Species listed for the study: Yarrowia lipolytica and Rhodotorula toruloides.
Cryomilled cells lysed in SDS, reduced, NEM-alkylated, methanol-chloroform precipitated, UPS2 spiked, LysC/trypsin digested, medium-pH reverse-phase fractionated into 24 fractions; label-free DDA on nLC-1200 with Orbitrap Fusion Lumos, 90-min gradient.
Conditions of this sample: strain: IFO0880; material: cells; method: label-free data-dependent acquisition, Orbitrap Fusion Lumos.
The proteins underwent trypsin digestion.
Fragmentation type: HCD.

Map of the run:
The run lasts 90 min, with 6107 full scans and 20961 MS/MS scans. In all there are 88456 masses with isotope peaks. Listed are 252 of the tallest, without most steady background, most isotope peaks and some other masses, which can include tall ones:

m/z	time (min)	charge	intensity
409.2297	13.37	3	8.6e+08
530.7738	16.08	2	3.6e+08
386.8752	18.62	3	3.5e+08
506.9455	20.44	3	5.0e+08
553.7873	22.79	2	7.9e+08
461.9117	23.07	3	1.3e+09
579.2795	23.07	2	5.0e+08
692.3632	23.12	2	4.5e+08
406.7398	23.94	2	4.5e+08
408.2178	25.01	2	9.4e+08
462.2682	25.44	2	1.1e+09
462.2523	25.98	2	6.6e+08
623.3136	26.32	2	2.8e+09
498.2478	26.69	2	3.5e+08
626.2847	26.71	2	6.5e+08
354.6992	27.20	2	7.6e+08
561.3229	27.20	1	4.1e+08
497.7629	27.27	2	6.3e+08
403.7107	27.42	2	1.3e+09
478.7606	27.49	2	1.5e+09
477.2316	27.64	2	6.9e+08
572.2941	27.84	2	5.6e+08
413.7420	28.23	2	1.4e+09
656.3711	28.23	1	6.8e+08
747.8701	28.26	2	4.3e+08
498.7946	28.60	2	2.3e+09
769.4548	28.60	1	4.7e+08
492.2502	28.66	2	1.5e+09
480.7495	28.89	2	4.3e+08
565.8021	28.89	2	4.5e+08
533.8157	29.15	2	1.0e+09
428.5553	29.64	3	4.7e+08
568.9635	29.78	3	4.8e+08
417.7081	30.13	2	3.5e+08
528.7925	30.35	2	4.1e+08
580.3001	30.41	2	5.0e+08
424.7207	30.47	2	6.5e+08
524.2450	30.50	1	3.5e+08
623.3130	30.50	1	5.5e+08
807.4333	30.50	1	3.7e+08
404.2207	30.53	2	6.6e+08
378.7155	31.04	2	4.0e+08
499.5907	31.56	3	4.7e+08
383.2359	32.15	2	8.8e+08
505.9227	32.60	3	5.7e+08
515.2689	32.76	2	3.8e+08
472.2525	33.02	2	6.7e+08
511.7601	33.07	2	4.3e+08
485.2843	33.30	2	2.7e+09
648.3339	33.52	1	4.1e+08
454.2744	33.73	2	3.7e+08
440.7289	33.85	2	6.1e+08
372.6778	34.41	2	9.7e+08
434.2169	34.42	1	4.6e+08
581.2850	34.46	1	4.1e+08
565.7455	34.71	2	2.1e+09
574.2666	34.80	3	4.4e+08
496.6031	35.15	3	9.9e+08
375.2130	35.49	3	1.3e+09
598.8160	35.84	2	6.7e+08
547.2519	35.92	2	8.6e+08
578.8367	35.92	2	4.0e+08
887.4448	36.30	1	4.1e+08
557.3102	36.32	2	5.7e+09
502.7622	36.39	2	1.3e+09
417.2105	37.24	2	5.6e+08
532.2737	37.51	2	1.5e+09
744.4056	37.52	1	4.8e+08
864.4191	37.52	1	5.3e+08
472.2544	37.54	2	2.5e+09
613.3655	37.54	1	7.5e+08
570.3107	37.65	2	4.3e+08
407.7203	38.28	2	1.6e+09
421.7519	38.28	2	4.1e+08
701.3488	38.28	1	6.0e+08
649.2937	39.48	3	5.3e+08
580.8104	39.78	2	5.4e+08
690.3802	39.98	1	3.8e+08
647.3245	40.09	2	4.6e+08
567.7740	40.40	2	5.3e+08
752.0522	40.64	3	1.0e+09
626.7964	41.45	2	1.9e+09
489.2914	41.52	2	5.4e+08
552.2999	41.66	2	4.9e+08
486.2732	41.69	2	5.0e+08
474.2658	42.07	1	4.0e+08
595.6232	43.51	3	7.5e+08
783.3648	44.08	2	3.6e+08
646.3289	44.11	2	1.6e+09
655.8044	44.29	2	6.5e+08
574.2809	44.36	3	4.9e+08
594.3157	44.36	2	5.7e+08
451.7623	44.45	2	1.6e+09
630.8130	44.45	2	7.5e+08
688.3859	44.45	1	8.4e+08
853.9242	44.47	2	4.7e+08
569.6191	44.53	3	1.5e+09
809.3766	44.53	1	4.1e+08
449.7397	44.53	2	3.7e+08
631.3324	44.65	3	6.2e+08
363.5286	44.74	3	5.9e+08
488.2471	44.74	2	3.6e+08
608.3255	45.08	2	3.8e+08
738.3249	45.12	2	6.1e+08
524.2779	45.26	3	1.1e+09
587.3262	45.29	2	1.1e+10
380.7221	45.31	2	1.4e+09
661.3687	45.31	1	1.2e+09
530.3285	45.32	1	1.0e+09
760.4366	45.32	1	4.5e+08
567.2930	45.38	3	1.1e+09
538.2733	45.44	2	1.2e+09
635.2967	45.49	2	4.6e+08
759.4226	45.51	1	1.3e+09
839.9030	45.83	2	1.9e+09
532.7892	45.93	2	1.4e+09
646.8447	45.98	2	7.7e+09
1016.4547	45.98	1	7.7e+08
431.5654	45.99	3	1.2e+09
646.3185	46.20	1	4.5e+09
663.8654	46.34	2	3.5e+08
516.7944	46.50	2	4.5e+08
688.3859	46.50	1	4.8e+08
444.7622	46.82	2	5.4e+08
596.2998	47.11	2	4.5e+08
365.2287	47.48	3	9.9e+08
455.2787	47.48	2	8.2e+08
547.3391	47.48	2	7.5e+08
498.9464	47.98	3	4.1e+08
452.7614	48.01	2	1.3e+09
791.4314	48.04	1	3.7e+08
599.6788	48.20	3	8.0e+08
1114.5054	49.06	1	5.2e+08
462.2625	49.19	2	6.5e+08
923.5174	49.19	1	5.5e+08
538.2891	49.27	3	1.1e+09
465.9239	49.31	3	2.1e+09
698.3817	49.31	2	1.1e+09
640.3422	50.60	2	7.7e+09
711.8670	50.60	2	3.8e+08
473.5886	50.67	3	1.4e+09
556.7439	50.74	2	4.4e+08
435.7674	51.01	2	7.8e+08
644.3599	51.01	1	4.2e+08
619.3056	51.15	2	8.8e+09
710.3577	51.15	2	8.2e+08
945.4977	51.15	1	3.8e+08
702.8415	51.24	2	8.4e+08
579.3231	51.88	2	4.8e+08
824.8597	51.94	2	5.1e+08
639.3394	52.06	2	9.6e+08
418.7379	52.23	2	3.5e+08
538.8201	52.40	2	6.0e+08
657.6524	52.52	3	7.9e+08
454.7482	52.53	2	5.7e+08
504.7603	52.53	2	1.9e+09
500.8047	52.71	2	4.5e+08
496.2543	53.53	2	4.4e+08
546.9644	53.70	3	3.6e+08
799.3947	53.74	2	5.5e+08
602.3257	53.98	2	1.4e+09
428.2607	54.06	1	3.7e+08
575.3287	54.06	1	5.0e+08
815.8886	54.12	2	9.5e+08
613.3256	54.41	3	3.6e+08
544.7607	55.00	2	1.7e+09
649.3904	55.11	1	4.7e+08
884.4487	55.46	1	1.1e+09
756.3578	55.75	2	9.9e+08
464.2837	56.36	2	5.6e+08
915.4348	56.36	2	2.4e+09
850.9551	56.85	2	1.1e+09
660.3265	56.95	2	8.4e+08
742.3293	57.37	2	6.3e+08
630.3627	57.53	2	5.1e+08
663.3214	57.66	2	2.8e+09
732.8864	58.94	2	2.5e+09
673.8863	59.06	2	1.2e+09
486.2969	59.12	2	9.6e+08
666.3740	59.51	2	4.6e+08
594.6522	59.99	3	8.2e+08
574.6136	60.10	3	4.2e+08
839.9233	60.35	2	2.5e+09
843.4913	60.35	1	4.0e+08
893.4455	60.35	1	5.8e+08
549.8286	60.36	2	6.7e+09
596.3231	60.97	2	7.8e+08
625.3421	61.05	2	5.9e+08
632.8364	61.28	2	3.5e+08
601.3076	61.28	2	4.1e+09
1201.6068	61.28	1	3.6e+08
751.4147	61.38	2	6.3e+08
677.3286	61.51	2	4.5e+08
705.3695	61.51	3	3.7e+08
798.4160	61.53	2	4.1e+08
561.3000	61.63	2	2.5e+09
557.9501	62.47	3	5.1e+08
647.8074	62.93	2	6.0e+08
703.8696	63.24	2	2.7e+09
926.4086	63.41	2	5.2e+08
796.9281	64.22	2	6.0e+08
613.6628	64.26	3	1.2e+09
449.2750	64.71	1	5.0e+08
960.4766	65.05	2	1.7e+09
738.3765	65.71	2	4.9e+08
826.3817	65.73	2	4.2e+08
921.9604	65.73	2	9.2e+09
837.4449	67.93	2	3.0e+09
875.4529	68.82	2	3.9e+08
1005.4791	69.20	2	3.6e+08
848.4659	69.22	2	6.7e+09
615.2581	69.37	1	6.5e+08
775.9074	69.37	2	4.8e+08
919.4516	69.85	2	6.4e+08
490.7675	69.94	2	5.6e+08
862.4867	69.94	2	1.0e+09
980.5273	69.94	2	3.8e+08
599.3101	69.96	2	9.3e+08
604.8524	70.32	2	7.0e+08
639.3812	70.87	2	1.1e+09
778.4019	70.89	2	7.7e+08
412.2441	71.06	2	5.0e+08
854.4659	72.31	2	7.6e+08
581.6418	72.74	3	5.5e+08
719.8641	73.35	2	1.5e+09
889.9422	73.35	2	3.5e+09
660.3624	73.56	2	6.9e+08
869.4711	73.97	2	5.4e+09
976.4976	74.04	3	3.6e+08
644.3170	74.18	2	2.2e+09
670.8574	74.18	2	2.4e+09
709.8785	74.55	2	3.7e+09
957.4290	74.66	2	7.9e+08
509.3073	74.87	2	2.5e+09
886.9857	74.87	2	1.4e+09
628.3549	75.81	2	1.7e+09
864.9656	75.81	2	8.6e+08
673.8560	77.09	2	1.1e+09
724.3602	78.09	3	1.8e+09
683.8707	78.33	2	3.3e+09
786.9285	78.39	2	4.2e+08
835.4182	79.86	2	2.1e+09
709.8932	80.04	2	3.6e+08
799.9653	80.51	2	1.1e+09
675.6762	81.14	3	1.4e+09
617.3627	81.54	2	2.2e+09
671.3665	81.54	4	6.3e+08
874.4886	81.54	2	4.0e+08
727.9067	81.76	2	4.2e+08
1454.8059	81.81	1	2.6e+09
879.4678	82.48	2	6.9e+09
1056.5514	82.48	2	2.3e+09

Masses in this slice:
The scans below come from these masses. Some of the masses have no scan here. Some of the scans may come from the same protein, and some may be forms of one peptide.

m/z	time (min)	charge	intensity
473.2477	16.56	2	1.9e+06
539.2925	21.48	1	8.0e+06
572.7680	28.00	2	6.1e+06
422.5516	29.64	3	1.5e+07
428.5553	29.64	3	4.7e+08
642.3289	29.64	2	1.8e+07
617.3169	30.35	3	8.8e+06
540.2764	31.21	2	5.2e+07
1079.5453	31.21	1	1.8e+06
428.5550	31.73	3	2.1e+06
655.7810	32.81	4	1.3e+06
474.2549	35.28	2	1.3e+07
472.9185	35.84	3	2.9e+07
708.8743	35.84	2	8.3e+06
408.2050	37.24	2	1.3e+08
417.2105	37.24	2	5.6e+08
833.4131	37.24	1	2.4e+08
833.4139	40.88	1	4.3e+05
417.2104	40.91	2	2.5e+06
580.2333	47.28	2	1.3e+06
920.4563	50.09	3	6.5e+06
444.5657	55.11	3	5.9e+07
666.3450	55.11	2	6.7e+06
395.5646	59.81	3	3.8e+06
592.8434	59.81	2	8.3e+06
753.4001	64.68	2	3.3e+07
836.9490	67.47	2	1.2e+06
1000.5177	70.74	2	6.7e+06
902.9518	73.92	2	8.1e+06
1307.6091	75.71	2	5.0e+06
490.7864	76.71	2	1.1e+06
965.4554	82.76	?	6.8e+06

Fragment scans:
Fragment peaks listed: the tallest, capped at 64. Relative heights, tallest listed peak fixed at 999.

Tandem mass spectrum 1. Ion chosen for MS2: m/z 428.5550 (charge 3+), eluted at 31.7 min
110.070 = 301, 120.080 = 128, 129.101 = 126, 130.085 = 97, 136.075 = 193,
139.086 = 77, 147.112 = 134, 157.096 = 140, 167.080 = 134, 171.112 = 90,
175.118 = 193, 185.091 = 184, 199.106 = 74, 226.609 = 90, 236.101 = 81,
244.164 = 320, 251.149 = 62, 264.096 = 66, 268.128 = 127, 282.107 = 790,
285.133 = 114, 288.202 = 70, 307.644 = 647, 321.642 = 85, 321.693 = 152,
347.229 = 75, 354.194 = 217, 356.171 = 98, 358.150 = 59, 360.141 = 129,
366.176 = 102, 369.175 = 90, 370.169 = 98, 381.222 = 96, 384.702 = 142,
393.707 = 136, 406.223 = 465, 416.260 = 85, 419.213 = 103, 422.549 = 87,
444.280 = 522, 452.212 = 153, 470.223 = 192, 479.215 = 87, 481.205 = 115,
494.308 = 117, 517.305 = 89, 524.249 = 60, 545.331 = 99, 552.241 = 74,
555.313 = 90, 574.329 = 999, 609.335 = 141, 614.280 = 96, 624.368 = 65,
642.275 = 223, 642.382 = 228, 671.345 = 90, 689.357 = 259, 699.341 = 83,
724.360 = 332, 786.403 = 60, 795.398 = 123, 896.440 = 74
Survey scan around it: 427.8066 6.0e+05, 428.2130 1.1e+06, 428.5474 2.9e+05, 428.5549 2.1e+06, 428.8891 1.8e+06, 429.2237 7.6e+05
Assignments: 147.112 is y1, 347.229 is y3, 444.280 is y4, 545.331 is y5, 642.382 is y6, 321.693 is y6^2, 285.133 is b2, 479.215 is b4, 642.275 is b5, 321.642 is b5^2, 370.169 is b6^2, 129.101 is y1-H2O, 130.085 is y1-NH3, 624.368 is y6-H2O, 614.280 is a5, 422.549 is parent-H2O^3, 358.150 is internal HGY, 110.070 is imm(H), 120.080 is imm(F), 136.075 is imm(Y)
Best hit: FHHGYPTPSLK 99%
From: Amine oxidase domain-containing protein (AAT19DRAFT_10370, A0A2T0A0I1)

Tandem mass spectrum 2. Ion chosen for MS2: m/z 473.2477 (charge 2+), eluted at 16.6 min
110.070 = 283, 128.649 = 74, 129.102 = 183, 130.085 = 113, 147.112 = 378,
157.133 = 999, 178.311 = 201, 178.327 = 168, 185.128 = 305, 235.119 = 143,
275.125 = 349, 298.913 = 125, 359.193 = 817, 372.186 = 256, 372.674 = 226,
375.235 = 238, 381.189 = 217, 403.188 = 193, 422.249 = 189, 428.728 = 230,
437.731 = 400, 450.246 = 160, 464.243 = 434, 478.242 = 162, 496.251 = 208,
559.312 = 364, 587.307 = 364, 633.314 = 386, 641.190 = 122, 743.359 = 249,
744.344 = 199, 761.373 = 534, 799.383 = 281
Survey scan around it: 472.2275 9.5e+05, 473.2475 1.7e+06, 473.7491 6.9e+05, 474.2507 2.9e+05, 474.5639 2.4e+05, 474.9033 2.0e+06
Assignments: no assignments
Best hit: no confident match

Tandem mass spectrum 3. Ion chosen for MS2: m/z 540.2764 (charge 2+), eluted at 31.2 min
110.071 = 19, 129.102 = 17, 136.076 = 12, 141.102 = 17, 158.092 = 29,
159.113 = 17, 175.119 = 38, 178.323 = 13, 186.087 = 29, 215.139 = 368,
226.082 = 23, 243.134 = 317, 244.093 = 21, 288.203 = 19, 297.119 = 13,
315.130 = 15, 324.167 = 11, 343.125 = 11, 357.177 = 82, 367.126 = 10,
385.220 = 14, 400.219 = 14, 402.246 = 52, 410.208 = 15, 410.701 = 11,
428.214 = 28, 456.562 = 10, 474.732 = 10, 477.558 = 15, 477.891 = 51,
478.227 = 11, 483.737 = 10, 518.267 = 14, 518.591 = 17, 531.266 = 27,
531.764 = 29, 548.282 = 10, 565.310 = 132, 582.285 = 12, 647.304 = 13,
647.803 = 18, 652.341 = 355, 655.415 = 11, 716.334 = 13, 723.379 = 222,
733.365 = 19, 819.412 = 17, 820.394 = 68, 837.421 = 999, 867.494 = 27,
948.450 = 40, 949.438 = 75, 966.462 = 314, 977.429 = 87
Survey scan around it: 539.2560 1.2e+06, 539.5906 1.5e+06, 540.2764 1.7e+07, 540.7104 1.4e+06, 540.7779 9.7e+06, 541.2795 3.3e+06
Assignments: 175.119 is y1, 288.203 is y2, 402.246 is y3, 565.310 is y4, 652.341 is y5, 723.379 is y6, 837.421 is y7, 966.462 is y8, 483.737 is y8^2, 243.134 is b2, 357.177 is b3, 428.214 is b4, 158.092 is y1-NH3, 385.220 is y3-NH3, 548.282 is y4-NH3, 819.412 is y7-H2O, 820.394 is y7-NH3, 410.701 is y7-NH3^2, 948.450 is y8-H2O, 949.438 is y8-NH3, 474.732 is y8-H2O^2, 215.139 is a2, 400.219 is a4, 531.764 is parent-NH3^2, 186.087 is internal NA, 226.082 is internal EN-H2O, 244.093 is internal EN, 297.119 is internal ENA-H2O, 315.130 is internal ENA, 478.227 is internal SYNL, 136.076 is imm(Y)
Best hit: IENASYNLR 99%
From: RHTO0S02e10022g1_1 (RHTO0S_02e10022g, A0A061AQP9)

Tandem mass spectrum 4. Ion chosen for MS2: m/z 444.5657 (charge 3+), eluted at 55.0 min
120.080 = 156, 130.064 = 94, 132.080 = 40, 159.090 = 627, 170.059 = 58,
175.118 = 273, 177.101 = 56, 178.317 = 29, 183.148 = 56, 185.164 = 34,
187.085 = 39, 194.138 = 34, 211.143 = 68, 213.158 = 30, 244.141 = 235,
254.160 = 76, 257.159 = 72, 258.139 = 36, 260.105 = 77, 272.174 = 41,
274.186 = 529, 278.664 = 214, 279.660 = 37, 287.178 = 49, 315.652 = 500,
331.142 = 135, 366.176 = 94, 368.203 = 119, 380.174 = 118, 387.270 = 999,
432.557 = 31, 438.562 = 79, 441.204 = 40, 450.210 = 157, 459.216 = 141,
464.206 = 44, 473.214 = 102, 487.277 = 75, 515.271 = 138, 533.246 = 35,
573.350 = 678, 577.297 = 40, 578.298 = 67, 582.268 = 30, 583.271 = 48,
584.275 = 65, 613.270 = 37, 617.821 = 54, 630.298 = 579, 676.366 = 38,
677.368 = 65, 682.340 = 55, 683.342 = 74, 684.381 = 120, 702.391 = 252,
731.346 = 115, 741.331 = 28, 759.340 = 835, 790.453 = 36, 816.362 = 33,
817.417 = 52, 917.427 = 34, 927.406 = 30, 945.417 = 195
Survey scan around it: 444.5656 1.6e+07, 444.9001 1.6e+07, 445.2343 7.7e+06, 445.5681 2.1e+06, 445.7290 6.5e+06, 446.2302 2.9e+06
Assignments: 175.118 is y1, 274.186 is y2, 387.270 is y3, 194.138 is y3^2, 573.350 is y4, 287.178 is y4^2, 702.391 is y5, 817.417 is y6, 617.821 is y9^2, 254.160 is b2, 368.203 is b3, 515.271 is b4, 258.139 is b4^2, 630.298 is b5, 315.652 is b5^2, 759.340 is b6, 380.174 is b6^2, 945.417 is b7, 473.214 is b7^2, 257.159 is y2-NH3, 278.664 is y4-NH3^2, 684.381 is y5-H2O, 613.270 is b5-NH3, 741.331 is b6-H2O, 927.406 is b7-H2O, 464.206 is b7-H2O^2, 487.277 is a4, 731.346 is a6, 917.427 is a7, 438.562 is parent-H2O^3, 185.164 is internal IV-CO, 213.158 is internal IV, 533.246 is internal RNFD, 120.080 is imm(F), 159.090 is imm(W)
Best hit: PRNFDEWIVR 99%
From: Amine oxidase domain-containing protein (AAT19DRAFT_10370, A0A2T0A0I1)

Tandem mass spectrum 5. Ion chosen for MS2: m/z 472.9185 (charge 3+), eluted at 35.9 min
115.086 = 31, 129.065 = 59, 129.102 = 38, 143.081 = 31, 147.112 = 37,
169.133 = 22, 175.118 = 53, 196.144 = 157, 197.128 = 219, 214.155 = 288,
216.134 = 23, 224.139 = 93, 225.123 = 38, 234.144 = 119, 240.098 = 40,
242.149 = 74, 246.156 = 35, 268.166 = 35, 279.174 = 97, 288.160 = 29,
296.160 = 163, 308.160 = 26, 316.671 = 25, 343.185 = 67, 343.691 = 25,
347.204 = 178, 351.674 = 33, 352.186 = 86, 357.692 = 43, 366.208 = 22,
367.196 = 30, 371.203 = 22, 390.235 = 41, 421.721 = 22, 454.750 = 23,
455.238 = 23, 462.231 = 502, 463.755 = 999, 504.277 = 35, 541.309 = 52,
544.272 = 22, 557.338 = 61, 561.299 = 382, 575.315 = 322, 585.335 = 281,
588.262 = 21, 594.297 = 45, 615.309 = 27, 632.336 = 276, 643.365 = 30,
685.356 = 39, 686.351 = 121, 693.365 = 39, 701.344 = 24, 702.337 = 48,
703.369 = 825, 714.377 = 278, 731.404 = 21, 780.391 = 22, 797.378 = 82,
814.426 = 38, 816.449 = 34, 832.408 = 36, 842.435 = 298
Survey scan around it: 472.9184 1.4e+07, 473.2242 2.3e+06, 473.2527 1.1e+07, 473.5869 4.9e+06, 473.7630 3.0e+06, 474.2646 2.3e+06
Assignments: 175.118 is y1, 246.156 is y2, 347.204 is y3, 462.231 is y4, 575.315 is y5, 288.160 is y5^2, 703.369 is y6, 352.186 is y6^2, 832.408 is y7, 371.203 is b3, 585.335 is b5, 714.377 is b6, 357.692 is b6^2, 842.435 is b7, 421.721 is b7^2, 685.356 is y6-H2O, 686.351 is y6-NH3, 343.185 is y6-H2O^2, 557.338 is a5, 214.155 is internal QI-CO, 242.149 is internal QI
Best hit: VRDTLEQIDTAR 99%
From: Dipeptidase (RHTO0S_01e13234g, A0A061AMW1)

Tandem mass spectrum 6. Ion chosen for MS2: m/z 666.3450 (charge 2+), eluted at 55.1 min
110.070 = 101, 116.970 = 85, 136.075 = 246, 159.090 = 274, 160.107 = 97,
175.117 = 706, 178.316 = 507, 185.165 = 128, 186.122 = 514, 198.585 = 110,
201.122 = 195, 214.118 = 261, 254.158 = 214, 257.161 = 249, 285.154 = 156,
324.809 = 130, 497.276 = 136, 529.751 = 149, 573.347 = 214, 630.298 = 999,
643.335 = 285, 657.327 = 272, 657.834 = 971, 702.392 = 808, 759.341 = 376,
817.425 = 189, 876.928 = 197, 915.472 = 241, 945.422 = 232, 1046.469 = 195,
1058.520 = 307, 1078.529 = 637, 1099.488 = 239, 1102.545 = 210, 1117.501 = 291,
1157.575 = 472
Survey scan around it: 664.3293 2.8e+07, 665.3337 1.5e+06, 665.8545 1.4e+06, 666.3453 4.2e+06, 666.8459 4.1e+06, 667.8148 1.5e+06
The same neutral mass as scan 4, at another charge and at about the same time. Shared peaks include scan 4's b2, b5, b6, b7, y1, y4, y5 and y6.
Assignments: 175.117 is y1, 573.347 is y4, 702.392 is y5, 817.425 is y6, 1078.529 is y8, 254.158 is b2, 630.298 is b5, 759.341 is b6, 945.422 is b7, 1058.520 is b8, 529.751 is b8^2, 1157.575 is b9, 257.161 is y2-NH3, 657.834 is parent-NH3^2, 159.090 is imm(W)
Best hit: PRNFDEWIVR 99%
From: Amine oxidase domain-containing protein (AAT19DRAFT_10370, A0A2T0A0I1)

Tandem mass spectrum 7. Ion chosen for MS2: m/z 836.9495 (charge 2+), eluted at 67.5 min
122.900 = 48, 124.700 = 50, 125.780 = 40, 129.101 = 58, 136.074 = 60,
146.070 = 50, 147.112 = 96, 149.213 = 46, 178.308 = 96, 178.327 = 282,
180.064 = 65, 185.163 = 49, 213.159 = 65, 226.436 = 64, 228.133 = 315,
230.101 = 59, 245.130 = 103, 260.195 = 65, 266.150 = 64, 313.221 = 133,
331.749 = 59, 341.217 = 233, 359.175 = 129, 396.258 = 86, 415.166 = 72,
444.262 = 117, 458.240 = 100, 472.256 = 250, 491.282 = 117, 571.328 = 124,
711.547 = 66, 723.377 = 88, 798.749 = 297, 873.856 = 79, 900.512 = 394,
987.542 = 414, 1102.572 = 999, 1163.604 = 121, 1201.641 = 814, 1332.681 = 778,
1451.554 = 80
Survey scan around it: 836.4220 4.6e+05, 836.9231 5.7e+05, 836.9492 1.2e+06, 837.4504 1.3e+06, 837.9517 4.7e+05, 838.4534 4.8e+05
Assignments: 147.112 is y1, 260.195 is y2, 491.282 is y5, 900.512 is y9, 987.542 is y10, 1102.572 is y11, 1201.641 is y12, 1332.681 is y13, 723.377 is y14^2, 228.133 is b3, 341.217 is b4, 472.256 is b5, 571.328 is b6, 129.101 is y1-H2O, 313.221 is a4, 444.262 is a5, 185.163 is internal VI-CO, 213.159 is internal VI, 245.130 is internal IM
Best hit: AGVIMVDSPAQLGSSLK 99%
From: Succinate--CoA ligase [ADP-forming] subunit alpha, mitochondrial (AAT19DRAFT_16144, A0A2T0A5U1)

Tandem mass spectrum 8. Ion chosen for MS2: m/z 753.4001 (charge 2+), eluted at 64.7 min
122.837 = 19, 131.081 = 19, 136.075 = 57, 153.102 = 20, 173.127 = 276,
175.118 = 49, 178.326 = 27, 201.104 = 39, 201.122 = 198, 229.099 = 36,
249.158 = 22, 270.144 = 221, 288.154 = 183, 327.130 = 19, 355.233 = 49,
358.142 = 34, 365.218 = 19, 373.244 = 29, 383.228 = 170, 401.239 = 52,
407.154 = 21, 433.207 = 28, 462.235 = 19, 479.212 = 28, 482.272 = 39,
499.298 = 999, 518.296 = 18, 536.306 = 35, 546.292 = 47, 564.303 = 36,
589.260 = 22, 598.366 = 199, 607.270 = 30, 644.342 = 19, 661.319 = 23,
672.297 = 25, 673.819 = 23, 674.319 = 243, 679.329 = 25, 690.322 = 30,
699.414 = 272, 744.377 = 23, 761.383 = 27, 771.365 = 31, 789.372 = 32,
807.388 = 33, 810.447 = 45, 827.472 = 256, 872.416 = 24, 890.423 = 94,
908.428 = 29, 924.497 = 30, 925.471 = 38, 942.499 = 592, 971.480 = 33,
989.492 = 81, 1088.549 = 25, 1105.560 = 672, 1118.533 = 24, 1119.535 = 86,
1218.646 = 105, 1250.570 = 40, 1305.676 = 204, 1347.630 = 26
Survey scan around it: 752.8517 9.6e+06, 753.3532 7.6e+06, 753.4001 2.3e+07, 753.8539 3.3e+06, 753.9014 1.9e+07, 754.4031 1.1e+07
Assignments: 175.118 is y1, 499.298 is y4, 598.366 is y5, 699.414 is y6, 827.472 is y7, 942.499 is y8, 1105.560 is y9, 1218.646 is y10, 1305.676 is y11, 201.122 is b2, 288.154 is b3, 401.239 is b4, 564.303 is b5, 679.329 is b6, 807.388 is b7, 908.428 is b8, 482.272 is y4-NH3, 810.447 is y7-NH3, 925.471 is y8-NH3, 644.342 is y11-H2O^2, 270.144 is b3-H2O, 383.228 is b4-H2O, 546.292 is b5-H2O, 661.319 is b6-H2O, 789.372 is b7-H2O, 890.423 is b8-H2O, 989.492 is b9-H2O, 173.127 is a2, 373.244 is a4, 536.306 is a5, 407.154 is internal YDQ, 479.212 is internal SLYD, 136.075 is imm(Y)
Best hit: SLSLYDQTVPNLR 99%
From: Succinate--CoA ligase [ADP-forming] subunit alpha, mitochondrial (AAT19DRAFT_16144, A0A2T0A5U1)

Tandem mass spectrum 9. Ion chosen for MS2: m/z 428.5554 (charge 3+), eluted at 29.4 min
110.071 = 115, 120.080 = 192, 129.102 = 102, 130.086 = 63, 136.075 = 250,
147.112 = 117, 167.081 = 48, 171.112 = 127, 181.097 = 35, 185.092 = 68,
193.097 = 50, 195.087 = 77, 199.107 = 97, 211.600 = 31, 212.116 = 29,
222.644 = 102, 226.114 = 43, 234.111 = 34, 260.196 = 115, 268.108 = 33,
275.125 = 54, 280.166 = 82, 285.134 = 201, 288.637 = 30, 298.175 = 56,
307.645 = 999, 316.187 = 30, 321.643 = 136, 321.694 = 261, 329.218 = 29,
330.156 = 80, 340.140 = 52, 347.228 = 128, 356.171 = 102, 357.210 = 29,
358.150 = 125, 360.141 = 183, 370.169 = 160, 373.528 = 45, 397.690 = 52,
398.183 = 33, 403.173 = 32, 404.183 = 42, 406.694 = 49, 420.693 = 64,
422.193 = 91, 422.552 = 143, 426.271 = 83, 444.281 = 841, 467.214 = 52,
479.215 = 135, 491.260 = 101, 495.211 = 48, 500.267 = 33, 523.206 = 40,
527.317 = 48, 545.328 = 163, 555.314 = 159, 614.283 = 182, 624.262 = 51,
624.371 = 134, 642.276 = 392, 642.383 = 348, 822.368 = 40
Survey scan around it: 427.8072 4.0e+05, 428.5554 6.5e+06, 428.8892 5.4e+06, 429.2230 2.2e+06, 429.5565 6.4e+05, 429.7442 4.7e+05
The same precursor as scan 1, but 2 min earlier. The peaks in common include that scan's b5^2, b6^2, y1, y3, y4, y5, y6 and y6^2.
Assignments: 147.112 is y1, 260.196 is y2, 347.228 is y3, 444.281 is y4, 222.644 is y4^2, 545.328 is y5, 642.383 is y6, 321.694 is y6^2, 500.267 is y9^2, 285.134 is b2, 422.193 is b3, 211.600 is b3^2, 479.215 is b4, 642.276 is b5, 321.643 is b5^2, 370.169 is b6^2, 420.693 is b7^2, 129.102 is y1-H2O, 130.086 is y1-NH3, 329.218 is y3-H2O, 426.271 is y4-H2O, 527.317 is y5-H2O, 624.371 is y6-H2O, 491.260 is y9-H2O^2, 404.183 is b3-H2O, 624.262 is b5-H2O, 822.368 is b7-H2O, 614.283 is a5, 422.552 is parent-H2O^3, 167.081 is internal PS-H2O, 171.112 is internal PT-CO, 181.097 is internal PT-H2O, 185.092 is internal PS, 195.087 is internal HG, 199.107 is internal PT, 275.125 is internal HH, 280.166 is internal PSL-H2O, 298.175 is internal PSL, 358.150 is internal HGY, 495.211 is internal HHGY, 110.071 is imm(H), 120.080 is imm(F), 136.075 is imm(Y)
Best hit: FHHGYPTPSLK 99%
From: Amine oxidase domain-containing protein (AAT19DRAFT_10370, A0A2T0A0I1)

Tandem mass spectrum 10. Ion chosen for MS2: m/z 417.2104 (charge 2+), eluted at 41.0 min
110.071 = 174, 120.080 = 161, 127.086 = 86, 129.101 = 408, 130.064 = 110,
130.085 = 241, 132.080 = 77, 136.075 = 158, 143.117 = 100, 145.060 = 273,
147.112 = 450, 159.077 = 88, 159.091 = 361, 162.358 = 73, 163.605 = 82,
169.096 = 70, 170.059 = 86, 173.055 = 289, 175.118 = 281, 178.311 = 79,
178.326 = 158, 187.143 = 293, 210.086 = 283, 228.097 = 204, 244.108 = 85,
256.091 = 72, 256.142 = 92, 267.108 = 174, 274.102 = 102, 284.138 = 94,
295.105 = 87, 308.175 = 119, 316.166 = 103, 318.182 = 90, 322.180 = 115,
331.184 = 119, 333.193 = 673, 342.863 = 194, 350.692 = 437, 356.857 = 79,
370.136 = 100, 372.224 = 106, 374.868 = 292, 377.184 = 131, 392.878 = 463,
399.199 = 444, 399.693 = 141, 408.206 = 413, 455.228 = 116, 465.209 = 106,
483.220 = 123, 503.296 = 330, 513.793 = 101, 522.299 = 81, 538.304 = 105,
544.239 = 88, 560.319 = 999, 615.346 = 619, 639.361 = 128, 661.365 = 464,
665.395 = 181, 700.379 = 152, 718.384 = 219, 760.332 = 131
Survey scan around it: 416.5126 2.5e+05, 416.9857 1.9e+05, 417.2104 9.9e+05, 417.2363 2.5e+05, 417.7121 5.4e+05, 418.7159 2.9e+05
Assignments: 147.112 is y1, 333.193 is y2, 503.296 is y4, 560.319 is y5, 661.365 is y6, 331.184 is y6^2, 718.384 is y7, 173.055 is b2, 274.102 is b3, 129.101 is y1-H2O, 130.085 is y1-NH3, 316.166 is y2-NH3, 322.180 is y6-H2O^2, 700.379 is y7-H2O, 350.692 is y7-H2O^2, 256.091 is b3-H2O, 370.136 is b5-H2O, 483.220 is b6-H2O, 145.060 is a2, 408.206 is parent-H2O^2, 159.077 is internal GT, 159.091 is imm(W)
Best hit: DGTGGIWK 99%
From: Amine oxidase domain-containing protein (AAT19DRAFT_10370, A0A2T0A0I1)

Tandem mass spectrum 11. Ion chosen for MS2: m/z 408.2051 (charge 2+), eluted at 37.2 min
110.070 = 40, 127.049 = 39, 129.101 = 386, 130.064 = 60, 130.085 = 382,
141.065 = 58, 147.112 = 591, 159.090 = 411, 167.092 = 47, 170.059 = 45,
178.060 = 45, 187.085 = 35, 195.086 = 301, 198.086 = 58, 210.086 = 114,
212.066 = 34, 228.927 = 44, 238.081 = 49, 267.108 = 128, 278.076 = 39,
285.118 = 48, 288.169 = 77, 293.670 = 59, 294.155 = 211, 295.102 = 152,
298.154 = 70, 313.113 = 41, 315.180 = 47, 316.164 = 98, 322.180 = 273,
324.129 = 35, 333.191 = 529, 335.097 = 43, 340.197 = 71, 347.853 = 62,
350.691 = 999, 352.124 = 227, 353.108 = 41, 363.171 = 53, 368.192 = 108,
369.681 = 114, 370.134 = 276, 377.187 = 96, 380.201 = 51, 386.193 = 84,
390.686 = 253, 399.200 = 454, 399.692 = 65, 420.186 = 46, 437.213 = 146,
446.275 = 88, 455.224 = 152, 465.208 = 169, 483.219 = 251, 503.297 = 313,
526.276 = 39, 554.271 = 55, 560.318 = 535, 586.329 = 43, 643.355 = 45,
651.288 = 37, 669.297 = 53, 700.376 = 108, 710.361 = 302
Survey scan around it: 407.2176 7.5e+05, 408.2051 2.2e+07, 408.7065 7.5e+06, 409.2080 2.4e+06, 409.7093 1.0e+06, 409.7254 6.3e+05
Relative to scan 10, the neutral mass is about 18.01 Da lighter. Shared peaks include that scan's y1, y2, y4 and y5. Shifted by that mass, divided by the ion's charge: scan 10's y6 to 643.355, y6^2 to 322.180, y7 to 700.376.
Assignments: 147.112 is y1, 333.191 is y2, 446.275 is y3, 503.297 is y4, 560.318 is y5, 643.355 is y6, 322.180 is y6^2, 700.376 is y7, 350.691 is y7^2, 313.113 is b4, 370.134 is b5, 483.219 is b6, 669.297 is b7, 129.101 is y1-H2O, 130.085 is y1-NH3, 315.180 is y2-H2O, 316.164 is y2-NH3, 238.081 is b3-H2O, 295.102 is b4-H2O, 352.124 is b5-H2O, 465.208 is b6-H2O, 651.288 is b7-H2O, 285.118 is a4, 455.224 is a6, 399.200 is parent-H2O^2, 399.692 is parent-NH3^2, 141.065 is internal GT[Dehydrated], 198.086 is internal GT[Dehydrated]G, 159.090 is imm(W)
Best hit: DGT[Dehydrated]GGIWK 85%
From: Amine oxidase domain-containing protein (AAT19DRAFT_10370, A0A2T0A0I1)

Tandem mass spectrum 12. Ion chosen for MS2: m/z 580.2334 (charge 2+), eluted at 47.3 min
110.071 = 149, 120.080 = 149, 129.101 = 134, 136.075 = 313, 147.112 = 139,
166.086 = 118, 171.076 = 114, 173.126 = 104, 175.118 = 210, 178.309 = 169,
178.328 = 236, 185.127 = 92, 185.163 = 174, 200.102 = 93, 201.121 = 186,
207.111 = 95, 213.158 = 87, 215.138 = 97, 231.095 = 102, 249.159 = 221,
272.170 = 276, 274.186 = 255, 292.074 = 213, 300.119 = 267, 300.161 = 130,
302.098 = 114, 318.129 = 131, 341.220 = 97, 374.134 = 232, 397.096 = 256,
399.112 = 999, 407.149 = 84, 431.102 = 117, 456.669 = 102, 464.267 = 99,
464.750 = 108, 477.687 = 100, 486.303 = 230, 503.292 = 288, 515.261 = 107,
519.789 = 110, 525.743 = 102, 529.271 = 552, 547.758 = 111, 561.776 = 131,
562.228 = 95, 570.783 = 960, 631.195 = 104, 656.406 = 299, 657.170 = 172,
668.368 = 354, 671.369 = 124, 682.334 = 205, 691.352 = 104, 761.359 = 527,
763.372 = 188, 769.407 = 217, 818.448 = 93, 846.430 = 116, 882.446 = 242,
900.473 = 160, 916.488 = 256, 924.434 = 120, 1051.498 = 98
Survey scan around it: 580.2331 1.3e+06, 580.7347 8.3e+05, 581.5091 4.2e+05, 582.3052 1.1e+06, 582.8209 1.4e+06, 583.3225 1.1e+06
Assignments: no assignments
Best hit: no reliable match

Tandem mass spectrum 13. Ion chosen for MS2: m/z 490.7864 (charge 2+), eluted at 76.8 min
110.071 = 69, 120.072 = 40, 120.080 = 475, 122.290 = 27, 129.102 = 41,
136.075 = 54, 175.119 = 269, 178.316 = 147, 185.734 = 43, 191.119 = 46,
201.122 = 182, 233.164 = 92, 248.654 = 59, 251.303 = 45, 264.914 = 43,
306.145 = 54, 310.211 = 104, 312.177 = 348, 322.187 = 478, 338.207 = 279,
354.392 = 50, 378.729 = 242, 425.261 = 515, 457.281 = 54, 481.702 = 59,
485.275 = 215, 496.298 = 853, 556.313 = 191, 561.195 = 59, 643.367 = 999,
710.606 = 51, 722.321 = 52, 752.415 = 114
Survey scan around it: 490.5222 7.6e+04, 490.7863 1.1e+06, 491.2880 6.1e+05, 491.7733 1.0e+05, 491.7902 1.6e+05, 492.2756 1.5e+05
Assignments: 175.119 is y1, 312.177 is y2, 425.261 is y3, 496.298 is y4, 248.654 is y4^2, 643.367 is y5, 322.187 is y5^2, 378.729 is y6^2, 338.207 is b3, 485.275 is b4, 556.313 is b5, 310.211 is a3, 457.281 is a4, 110.071 is imm(H), 120.080 is imm(F)
Best hit: [Gln->pyro-Glu]-QLIFALHR 99%
From: RHTO0S02e10022g1_1 (RHTO0S_02e10022g, A0A061AQP9)

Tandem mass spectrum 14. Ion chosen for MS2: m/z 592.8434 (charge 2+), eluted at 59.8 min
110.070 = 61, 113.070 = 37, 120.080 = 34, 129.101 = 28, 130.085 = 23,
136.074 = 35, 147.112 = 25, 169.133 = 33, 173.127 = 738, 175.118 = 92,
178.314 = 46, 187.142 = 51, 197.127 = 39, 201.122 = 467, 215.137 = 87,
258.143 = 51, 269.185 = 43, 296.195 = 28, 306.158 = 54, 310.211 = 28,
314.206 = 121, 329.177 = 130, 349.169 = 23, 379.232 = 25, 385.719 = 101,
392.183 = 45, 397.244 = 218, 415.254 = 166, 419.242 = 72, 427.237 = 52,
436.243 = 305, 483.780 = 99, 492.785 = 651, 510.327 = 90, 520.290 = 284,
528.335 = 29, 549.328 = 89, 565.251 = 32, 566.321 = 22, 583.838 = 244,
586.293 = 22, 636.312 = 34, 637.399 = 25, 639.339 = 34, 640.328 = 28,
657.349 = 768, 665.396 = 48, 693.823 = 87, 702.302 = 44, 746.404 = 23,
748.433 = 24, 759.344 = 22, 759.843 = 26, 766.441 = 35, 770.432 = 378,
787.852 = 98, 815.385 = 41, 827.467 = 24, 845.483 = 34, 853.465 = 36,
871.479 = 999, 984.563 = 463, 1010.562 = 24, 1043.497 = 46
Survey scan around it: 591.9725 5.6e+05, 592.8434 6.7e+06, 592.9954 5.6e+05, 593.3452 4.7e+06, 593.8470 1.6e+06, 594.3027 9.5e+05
Assignments: 175.118 is y1, 306.158 is y2, 419.242 is y3, 520.290 is y4, 657.349 is y5, 329.177 is y5^2, 770.432 is y6, 385.719 is y6^2, 871.479 is y7, 436.243 is y7^2, 984.563 is y8, 492.785 is y8^2, 549.328 is y9^2, 201.122 is b2, 314.206 is b3, 415.254 is b4, 528.335 is b5, 665.396 is b6, 766.441 is b7, 1010.562 is b9, 639.339 is y5-H2O, 640.328 is y5-NH3, 853.465 is y7-H2O, 427.237 is y7-H2O^2, 483.780 is y8-H2O^2, 296.195 is b3-H2O, 397.244 is b4-H2O, 510.327 is b5-H2O, 748.433 is b7-H2O, 173.127 is a2, 637.399 is a6, 583.838 is parent-H2O^2, 187.142 is internal IT-CO, 197.127 is internal IT-H2O, 215.137 is internal IT, 110.070 is imm(H)
Best hit: SLITLHTIMR 99%
From: BY PROTMAP: gi|342320129|gb|EGU12072.1| ENTH domain-containing protein [Rhodotorula glutinis ATCC 204091] (FGENESH: predicted gene_3.443, A0A0K3CG07)

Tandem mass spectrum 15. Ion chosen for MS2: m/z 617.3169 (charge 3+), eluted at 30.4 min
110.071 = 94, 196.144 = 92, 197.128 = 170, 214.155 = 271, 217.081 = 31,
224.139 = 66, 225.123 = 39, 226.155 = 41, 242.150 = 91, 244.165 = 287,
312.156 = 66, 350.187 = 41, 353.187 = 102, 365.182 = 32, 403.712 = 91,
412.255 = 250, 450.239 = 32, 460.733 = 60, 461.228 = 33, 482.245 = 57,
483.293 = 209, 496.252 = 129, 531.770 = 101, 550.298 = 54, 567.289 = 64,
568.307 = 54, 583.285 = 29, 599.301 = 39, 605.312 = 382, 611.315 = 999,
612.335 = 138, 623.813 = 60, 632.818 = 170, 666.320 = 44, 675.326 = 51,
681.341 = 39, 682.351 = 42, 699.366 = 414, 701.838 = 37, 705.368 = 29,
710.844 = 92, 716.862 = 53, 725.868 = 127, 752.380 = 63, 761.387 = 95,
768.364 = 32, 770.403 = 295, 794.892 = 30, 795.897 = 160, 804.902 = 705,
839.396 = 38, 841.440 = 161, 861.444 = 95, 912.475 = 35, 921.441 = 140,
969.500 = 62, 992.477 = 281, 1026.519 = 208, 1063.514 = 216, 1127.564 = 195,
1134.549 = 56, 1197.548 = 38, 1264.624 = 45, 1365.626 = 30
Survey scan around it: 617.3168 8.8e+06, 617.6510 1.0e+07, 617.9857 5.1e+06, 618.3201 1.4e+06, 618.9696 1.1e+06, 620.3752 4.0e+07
Assignments: 244.165 is y2, 412.255 is y4, 483.293 is y5, 612.335 is y6, 699.366 is y7, 350.187 is y7^2, 770.403 is y8, 841.440 is y9, 912.475 is y10, 969.500 is y11, 1026.519 is y12, 1127.564 is y13, 1264.624 is y14, 632.818 is y14^2, 682.351 is y15^2, 725.868 is y16^2, 761.387 is y17^2, 804.902 is y18^2, 861.444 is y19^2, 242.150 is b2, 226.155 is y2-H2O, 623.813 is y14-H2O^2, 716.862 is y16-H2O^2, 795.897 is y18-H2O^2, 224.139 is b2-H2O, 225.123 is b2-NH3, 312.156 is b3-NH3, 568.307 is b6-H2O, 705.368 is b7-H2O, 353.187 is b7-H2O^2, 403.712 is b8-H2O^2, 921.441 is b10-NH3, 460.733 is b10-H2O^2, 461.228 is b10-NH3^2, 992.477 is b11-NH3, 496.252 is b11-H2O^2, 1063.514 is b12-NH3, 531.770 is b12-H2O^2, 1134.549 is b13-NH3, 567.289 is b13-H2O^2, 675.326 is b15-H2O^2, 710.844 is b16-H2O^2, 794.892 is b18-H2O^2, 214.155 is a2, 611.315 is parent-H2O^3, 217.081 is internal SE, 110.071 is imm(H)
Best hit: QLSASVHTGGAAASEAPAPK 99%
From: CRAL-TRIO domain-containing protein (B0I71DRAFT_136838, A0A1D8NBL2, Yarrowia lipolytica)

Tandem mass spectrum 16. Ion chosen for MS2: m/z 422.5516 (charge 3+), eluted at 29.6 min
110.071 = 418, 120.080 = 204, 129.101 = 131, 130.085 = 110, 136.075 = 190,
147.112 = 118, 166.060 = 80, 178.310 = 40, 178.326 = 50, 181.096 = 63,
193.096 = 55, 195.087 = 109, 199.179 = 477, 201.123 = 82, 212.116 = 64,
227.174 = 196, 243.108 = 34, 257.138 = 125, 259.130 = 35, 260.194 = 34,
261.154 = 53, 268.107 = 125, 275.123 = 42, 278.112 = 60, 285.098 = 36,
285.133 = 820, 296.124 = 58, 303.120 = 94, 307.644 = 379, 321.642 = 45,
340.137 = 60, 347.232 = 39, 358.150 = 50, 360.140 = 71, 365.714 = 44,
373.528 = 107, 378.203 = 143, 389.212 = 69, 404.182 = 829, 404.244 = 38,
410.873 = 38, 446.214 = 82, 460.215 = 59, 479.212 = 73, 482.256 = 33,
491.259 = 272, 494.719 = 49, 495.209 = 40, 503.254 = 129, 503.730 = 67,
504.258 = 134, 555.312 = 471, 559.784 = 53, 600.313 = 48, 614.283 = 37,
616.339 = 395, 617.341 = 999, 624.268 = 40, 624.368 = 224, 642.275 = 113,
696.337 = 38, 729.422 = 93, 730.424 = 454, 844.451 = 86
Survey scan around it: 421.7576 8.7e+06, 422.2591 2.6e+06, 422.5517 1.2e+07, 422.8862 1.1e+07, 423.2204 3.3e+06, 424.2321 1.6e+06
Relative to scan 1, this peptide measures about 18.01 Da lighter. Recurring here: that scan's b2, b4, b5, b5^2, y1 and y3. Moved by the same mass: that scan's y6 to 624.368.
Assignments: 147.112 is y1, 260.194 is y2, 347.232 is y3, 624.368 is y6, 844.451 is y8, 491.259 is y9^2, 559.784 is y10^2, 373.528 is y10^3, 285.133 is b2, 479.212 is b4, 642.275 is b5, 321.642 is b5^2, 460.215 is b8^2, 503.730 is b9^2, 129.101 is y1-H2O, 130.085 is y1-NH3, 482.256 is y9-H2O^2, 404.182 is b3-H2O, 624.268 is b5-H2O, 494.719 is b9-H2O^2, 257.138 is a2, 614.283 is a5, 181.096 is internal PT[Dehydrated], 195.087 is internal HG, 201.123 is internal SL, 275.123 is internal HH, 358.150 is internal HGY, 495.209 is internal HHGY, 110.071 is imm(H), 120.080 is imm(F), 136.075 is imm(Y)
Best hit: FHHGYPT[Dehydrated]PSLK 80%; FHHGYPTPS[Dehydrated]LK 10%
Too few site-determining ions to place the modification firmly.
From: Amine oxidase domain-containing protein (AAT19DRAFT_10370, A0A2T0A0I1)

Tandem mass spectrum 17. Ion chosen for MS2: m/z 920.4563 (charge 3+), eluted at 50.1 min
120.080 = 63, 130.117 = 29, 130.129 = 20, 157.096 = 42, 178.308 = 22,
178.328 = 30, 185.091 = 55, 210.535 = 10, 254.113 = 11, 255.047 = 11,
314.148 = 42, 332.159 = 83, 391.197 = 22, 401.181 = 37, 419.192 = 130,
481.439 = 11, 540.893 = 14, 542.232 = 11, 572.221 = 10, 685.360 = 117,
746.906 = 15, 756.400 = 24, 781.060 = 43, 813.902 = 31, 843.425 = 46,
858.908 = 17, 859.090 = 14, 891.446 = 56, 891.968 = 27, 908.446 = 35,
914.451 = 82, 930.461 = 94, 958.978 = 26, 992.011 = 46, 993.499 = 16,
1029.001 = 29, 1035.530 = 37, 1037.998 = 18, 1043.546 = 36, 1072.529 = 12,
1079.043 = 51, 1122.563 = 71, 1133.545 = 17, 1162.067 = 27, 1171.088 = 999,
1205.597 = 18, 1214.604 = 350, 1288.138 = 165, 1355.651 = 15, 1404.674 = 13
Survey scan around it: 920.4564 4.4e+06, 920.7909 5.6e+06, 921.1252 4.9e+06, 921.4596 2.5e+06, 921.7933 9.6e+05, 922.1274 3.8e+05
Assignments: 685.360 is y7, 756.400 is y8, 843.425 is y9, 930.461 is y10, 1043.546 is y11, 813.902 is y17^2, 891.968 is y18^2, 992.011 is y20^2, 1035.530 is y21^2, 1079.043 is y22^2, 1122.563 is y23^2, 1171.088 is y24^2, 1214.604 is y25^2, 1288.138 is y26^2, 859.090 is y26^3, 891.446 is y27^3, 185.091 is b2, 332.159 is b3, 419.192 is b4, 1133.545 is b11, 1404.674 is b14, 858.908 is b17^2, 958.978 is b19^2, 1037.998 is b21^2, 1162.067 is y24-H2O^2, 1205.597 is y25-H2O^2, 314.148 is b3-H2O, 401.181 is b4-H2O, 1029.001 is b21-H2O^2, 157.096 is a2, 391.197 is a4, 914.451 is parent-H2O^3, 120.080 is imm(F)
Best hit: SPFSPSSSSLRPSSPSQLSSAPSSAAPR 99%
From: BY PROTMAP: gi|472585148|gb|EMS22714.1| cell cycle inhibitor, Nif1 [Rhodosporidium toruloides NP11] gi|647400087|emb|CDR45192.1| RHTO0S10e06524g1_1 [Rhodosporidium toruloides] (FGENESH: predicted gene_6.134, A0A0K3CJL3)

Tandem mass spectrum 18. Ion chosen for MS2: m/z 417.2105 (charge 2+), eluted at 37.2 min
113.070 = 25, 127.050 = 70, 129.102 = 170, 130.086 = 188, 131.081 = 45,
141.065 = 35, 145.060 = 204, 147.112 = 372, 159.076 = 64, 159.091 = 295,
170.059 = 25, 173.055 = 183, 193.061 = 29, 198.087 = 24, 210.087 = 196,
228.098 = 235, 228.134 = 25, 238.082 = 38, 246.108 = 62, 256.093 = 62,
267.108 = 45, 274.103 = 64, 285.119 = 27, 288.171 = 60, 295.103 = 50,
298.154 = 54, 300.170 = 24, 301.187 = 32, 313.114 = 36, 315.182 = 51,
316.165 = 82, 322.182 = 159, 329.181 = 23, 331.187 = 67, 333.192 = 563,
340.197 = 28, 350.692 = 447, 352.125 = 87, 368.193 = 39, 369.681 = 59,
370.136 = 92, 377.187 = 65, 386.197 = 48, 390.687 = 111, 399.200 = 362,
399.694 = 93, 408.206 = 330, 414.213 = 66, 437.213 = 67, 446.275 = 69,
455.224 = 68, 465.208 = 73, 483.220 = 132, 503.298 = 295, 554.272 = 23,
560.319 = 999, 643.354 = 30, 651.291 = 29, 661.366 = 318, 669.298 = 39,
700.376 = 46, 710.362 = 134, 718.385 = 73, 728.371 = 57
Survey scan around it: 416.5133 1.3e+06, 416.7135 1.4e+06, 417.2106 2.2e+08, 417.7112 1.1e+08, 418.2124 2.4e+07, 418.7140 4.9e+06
The same precursor as scan 10, but 4 min earlier. Recurring here: scan 10's b3, y1, y2, y4, y5, y6, y6^2 and y7.
Assignments: 147.112 is y1, 333.192 is y2, 446.275 is y3, 503.298 is y4, 560.319 is y5, 661.366 is y6, 331.187 is y6^2, 718.385 is y7, 173.055 is b2, 274.103 is b3, 129.102 is y1-H2O, 130.086 is y1-NH3, 315.182 is y2-H2O, 316.165 is y2-NH3, 643.354 is y6-H2O, 322.182 is y6-H2O^2, 700.376 is y7-H2O, 350.692 is y7-H2O^2, 256.093 is b3-H2O, 313.114 is b4-H2O, 370.136 is b5-H2O, 483.220 is b6-H2O, 669.298 is b7-H2O, 145.060 is a2, 246.108 is a3, 408.206 is parent-H2O^2, 131.081 is internal GT-CO, 141.065 is internal GT-H2O, 159.076 is internal GT, 228.134 is internal GGI, 300.170 is internal IW, 329.181 is internal TGGI, 414.213 is internal GGIW, 159.091 is imm(W)
Best hit: DGTGGIWK 99%
From: Amine oxidase domain-containing protein (AAT19DRAFT_10370, A0A2T0A0I1)

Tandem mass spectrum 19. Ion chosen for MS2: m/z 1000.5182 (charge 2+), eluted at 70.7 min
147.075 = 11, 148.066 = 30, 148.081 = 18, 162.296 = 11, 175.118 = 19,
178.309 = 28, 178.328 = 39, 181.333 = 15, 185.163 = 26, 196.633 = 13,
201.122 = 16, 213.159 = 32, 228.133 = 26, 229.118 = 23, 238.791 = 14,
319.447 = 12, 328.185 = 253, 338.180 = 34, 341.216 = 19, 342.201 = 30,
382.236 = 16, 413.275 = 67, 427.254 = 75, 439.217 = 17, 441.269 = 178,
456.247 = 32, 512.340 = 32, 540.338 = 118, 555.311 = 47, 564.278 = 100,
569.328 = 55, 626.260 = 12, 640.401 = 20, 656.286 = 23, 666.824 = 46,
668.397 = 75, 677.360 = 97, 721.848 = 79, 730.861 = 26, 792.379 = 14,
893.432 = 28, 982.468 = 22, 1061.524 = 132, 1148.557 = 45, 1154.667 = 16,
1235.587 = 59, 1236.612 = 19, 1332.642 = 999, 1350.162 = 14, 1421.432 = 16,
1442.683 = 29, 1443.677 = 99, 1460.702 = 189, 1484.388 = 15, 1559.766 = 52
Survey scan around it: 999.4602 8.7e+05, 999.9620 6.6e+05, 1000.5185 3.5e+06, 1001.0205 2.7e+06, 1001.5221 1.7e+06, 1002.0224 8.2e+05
Assignments: 175.118 is y1, 338.180 is y2, 564.278 is y4, 677.360 is y5, 792.379 is y6, 893.432 is y7, 1061.524 is y9, 1148.557 is y10, 1235.587 is y11, 1332.642 is y12, 666.824 is y12^2, 1460.702 is y13, 1559.766 is y14, 213.159 is b2, 328.185 is b3, 441.269 is b4, 540.338 is b5, 668.397 is b6, 1442.683 is y13-H2O, 1443.677 is y13-NH3, 721.848 is y13-H2O^2, 185.163 is a2, 413.275 is a4, 512.340 is a5, 640.401 is a6, 201.122 is internal LD-CO, 228.133 is internal VQ, 229.118 is internal LD, 341.216 is internal LVQ, 342.201 is internal LDL, 456.247 is internal DLVQ
Best hit: VLDLVQPSSPATDLPEYR 99%
From: Secretory pathway protein Sec39-domain containing protein (AAT19DRAFT_12344, A0A2T0AG03)

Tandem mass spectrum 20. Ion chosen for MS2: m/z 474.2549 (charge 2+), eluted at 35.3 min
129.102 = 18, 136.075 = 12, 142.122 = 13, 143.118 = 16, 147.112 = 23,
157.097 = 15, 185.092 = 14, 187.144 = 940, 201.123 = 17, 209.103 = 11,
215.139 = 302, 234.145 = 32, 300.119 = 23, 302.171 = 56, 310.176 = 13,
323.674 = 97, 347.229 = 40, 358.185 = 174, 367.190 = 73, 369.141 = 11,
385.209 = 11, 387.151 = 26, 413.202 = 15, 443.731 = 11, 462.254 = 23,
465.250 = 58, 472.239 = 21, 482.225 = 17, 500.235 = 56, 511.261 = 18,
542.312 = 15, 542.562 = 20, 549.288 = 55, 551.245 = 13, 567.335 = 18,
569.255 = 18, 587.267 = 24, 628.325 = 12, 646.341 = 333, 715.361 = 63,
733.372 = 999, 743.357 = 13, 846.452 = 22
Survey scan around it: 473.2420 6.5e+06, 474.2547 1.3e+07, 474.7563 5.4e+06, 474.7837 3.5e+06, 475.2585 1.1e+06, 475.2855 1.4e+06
Assignments: 147.112 is y1, 234.145 is y2, 347.229 is y3, 462.254 is y4, 549.288 is y5, 646.341 is y6, 323.674 is y6^2, 733.372 is y7, 367.190 is y7^2, 846.452 is y8, 215.139 is b2, 302.171 is b3, 129.102 is y1-H2O, 628.325 is y6-H2O, 715.361 is y7-H2O, 358.185 is y7-H2O^2, 187.144 is a2, 465.250 is parent-H2O^2, 157.097 is internal SP-CO, 185.092 is internal SP, 201.123 is internal LS, 300.119 is internal PSD, 385.209 is internal LSPS, 387.151 is internal SPSD, 413.202 is internal PSDL, 500.235 is internal PSDLS
Best hit: TLSPSDLSK 99%
From: Sorting nexin MVP1 (FGENESH: predicted gene_18.5, A0A0K3CR68)

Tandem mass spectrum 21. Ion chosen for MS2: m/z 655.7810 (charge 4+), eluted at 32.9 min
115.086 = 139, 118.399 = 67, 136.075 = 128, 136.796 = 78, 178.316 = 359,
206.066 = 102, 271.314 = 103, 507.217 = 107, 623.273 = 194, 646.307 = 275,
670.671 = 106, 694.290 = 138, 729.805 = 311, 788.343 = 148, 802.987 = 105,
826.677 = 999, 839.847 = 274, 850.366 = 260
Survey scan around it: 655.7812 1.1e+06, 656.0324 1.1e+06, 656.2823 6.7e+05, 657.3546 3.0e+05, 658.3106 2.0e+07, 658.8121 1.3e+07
Assignments: no assignments
Best hit: no reliable match

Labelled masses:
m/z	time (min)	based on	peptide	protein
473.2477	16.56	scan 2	no label	-
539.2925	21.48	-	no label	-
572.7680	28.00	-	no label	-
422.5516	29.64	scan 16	FHHGYPT[Dehydrated]PSLK (site uncertain)	Amine oxidase domain-containing protein (A0A2T0A0I1)
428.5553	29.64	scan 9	FHHGYPTPSLK	Amine oxidase domain-containing protein (A0A2T0A0I1)
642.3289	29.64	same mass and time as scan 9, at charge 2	FHHGYPTPSLK	Amine oxidase domain-containing protein (A0A2T0A0I1)
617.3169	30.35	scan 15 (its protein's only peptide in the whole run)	QLSASVHTGGAAASEAPAPK	CRAL-TRIO domain-containing protein (A0A1D8NBL2) (rests on one peptide)
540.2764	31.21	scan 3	IENASYNLR	RHTO0S02e10022g1_1 (A0A061AQP9)
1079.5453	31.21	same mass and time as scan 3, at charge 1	IENASYNLR	RHTO0S02e10022g1_1 (A0A061AQP9)
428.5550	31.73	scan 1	FHHGYPTPSLK	Amine oxidase domain-containing protein (A0A2T0A0I1)
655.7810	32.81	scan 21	no label	-
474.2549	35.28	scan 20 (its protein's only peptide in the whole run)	TLSPSDLSK	Sorting nexin MVP1 (A0A0K3CR68) (rests on one peptide)
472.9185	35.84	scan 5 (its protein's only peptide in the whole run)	VRDTLEQIDTAR	Dipeptidase (A0A061AMW1) (rests on one peptide)
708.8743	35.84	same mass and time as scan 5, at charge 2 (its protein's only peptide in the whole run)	VRDTLEQIDTAR	Dipeptidase (A0A061AMW1) (rests on one peptide)
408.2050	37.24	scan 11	DGT[Dehydrated]GGIWK	Amine oxidase domain-containing protein (A0A2T0A0I1)
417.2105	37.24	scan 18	DGTGGIWK	Amine oxidase domain-containing protein (A0A2T0A0I1)
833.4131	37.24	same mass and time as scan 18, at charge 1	DGTGGIWK	Amine oxidase domain-containing protein (A0A2T0A0I1)
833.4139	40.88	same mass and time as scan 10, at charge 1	DGTGGIWK	Amine oxidase domain-containing protein (A0A2T0A0I1)
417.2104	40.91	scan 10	DGTGGIWK	Amine oxidase domain-containing protein (A0A2T0A0I1)
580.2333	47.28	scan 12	no label	-
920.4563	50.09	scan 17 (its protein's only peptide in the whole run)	SPFSPSSSSLRPSSPSQLSSAPSSAAPR	BY PROTMAP: gi|472585148|gb|EMS22714.1| cell cycle inhibitor, Nif1 [Rhodosporidium toruloides NP11] gi|647400087|emb|CDR45192.1| RHTO0S10e06524g1_1 [Rhodosporidium toruloides] (A0A0K3CJL3) (rests on one peptide)
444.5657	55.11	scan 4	PRNFDEWIVR	Amine oxidase domain-containing protein (A0A2T0A0I1)
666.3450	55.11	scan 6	PRNFDEWIVR	Amine oxidase domain-containing protein (A0A2T0A0I1)
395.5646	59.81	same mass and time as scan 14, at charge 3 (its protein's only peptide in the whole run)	SLITLHTIMR	BY PROTMAP: gi|342320129|gb|EGU12072.1| ENTH domain-containing protein [Rhodotorula glutinis ATCC 204091] (A0A0K3CG07) (rests on one peptide)
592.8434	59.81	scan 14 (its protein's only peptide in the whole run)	SLITLHTIMR	BY PROTMAP: gi|342320129|gb|EGU12072.1| ENTH domain-containing protein [Rhodotorula glutinis ATCC 204091] (A0A0K3CG07) (rests on one peptide)
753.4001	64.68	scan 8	SLSLYDQTVPNLR	Succinate--CoA ligase [ADP-forming] subunit alpha, mitochondrial (A0A2T0A5U1)
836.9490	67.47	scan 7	AGVIMVDSPAQLGSSLK	Succinate--CoA ligase [ADP-forming] subunit alpha, mitochondrial (A0A2T0A5U1)
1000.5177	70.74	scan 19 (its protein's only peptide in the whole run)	VLDLVQPSSPATDLPEYR	Secretory pathway protein Sec39-domain containing protein (A0A2T0AG03) (rests on one peptide)
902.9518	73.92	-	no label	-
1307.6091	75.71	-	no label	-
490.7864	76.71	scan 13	[Gln->pyro-Glu]-QLIFALHR	RHTO0S02e10022g1_1 (A0A061AQP9)
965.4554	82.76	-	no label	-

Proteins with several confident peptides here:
- Scans 1, 4, 6, 9, 10, 11, 16 and 18: 3 peptides of Amine oxidase domain-containing protein (AAT19DRAFT_10370, A0A2T0A0I1). These scans cover residues 141-150, 218-225 and 419-429 of its 502 residues.
- Scans 3 and 13: 2 peptides of RHTO0S02e10022g1_1 (RHTO0S_02e10022g, A0A061AQP9). These scans cover residues 50-57 and 255-263 of its 300 residues.
- Scans 7 and 8: 2 peptides of Succinate--CoA ligase [ADP-forming] subunit alpha, mitochondrial (AAT19DRAFT_16144, A0A2T0A5U1). These scans cover residues 28-40 and 312-328 of its 337 residues.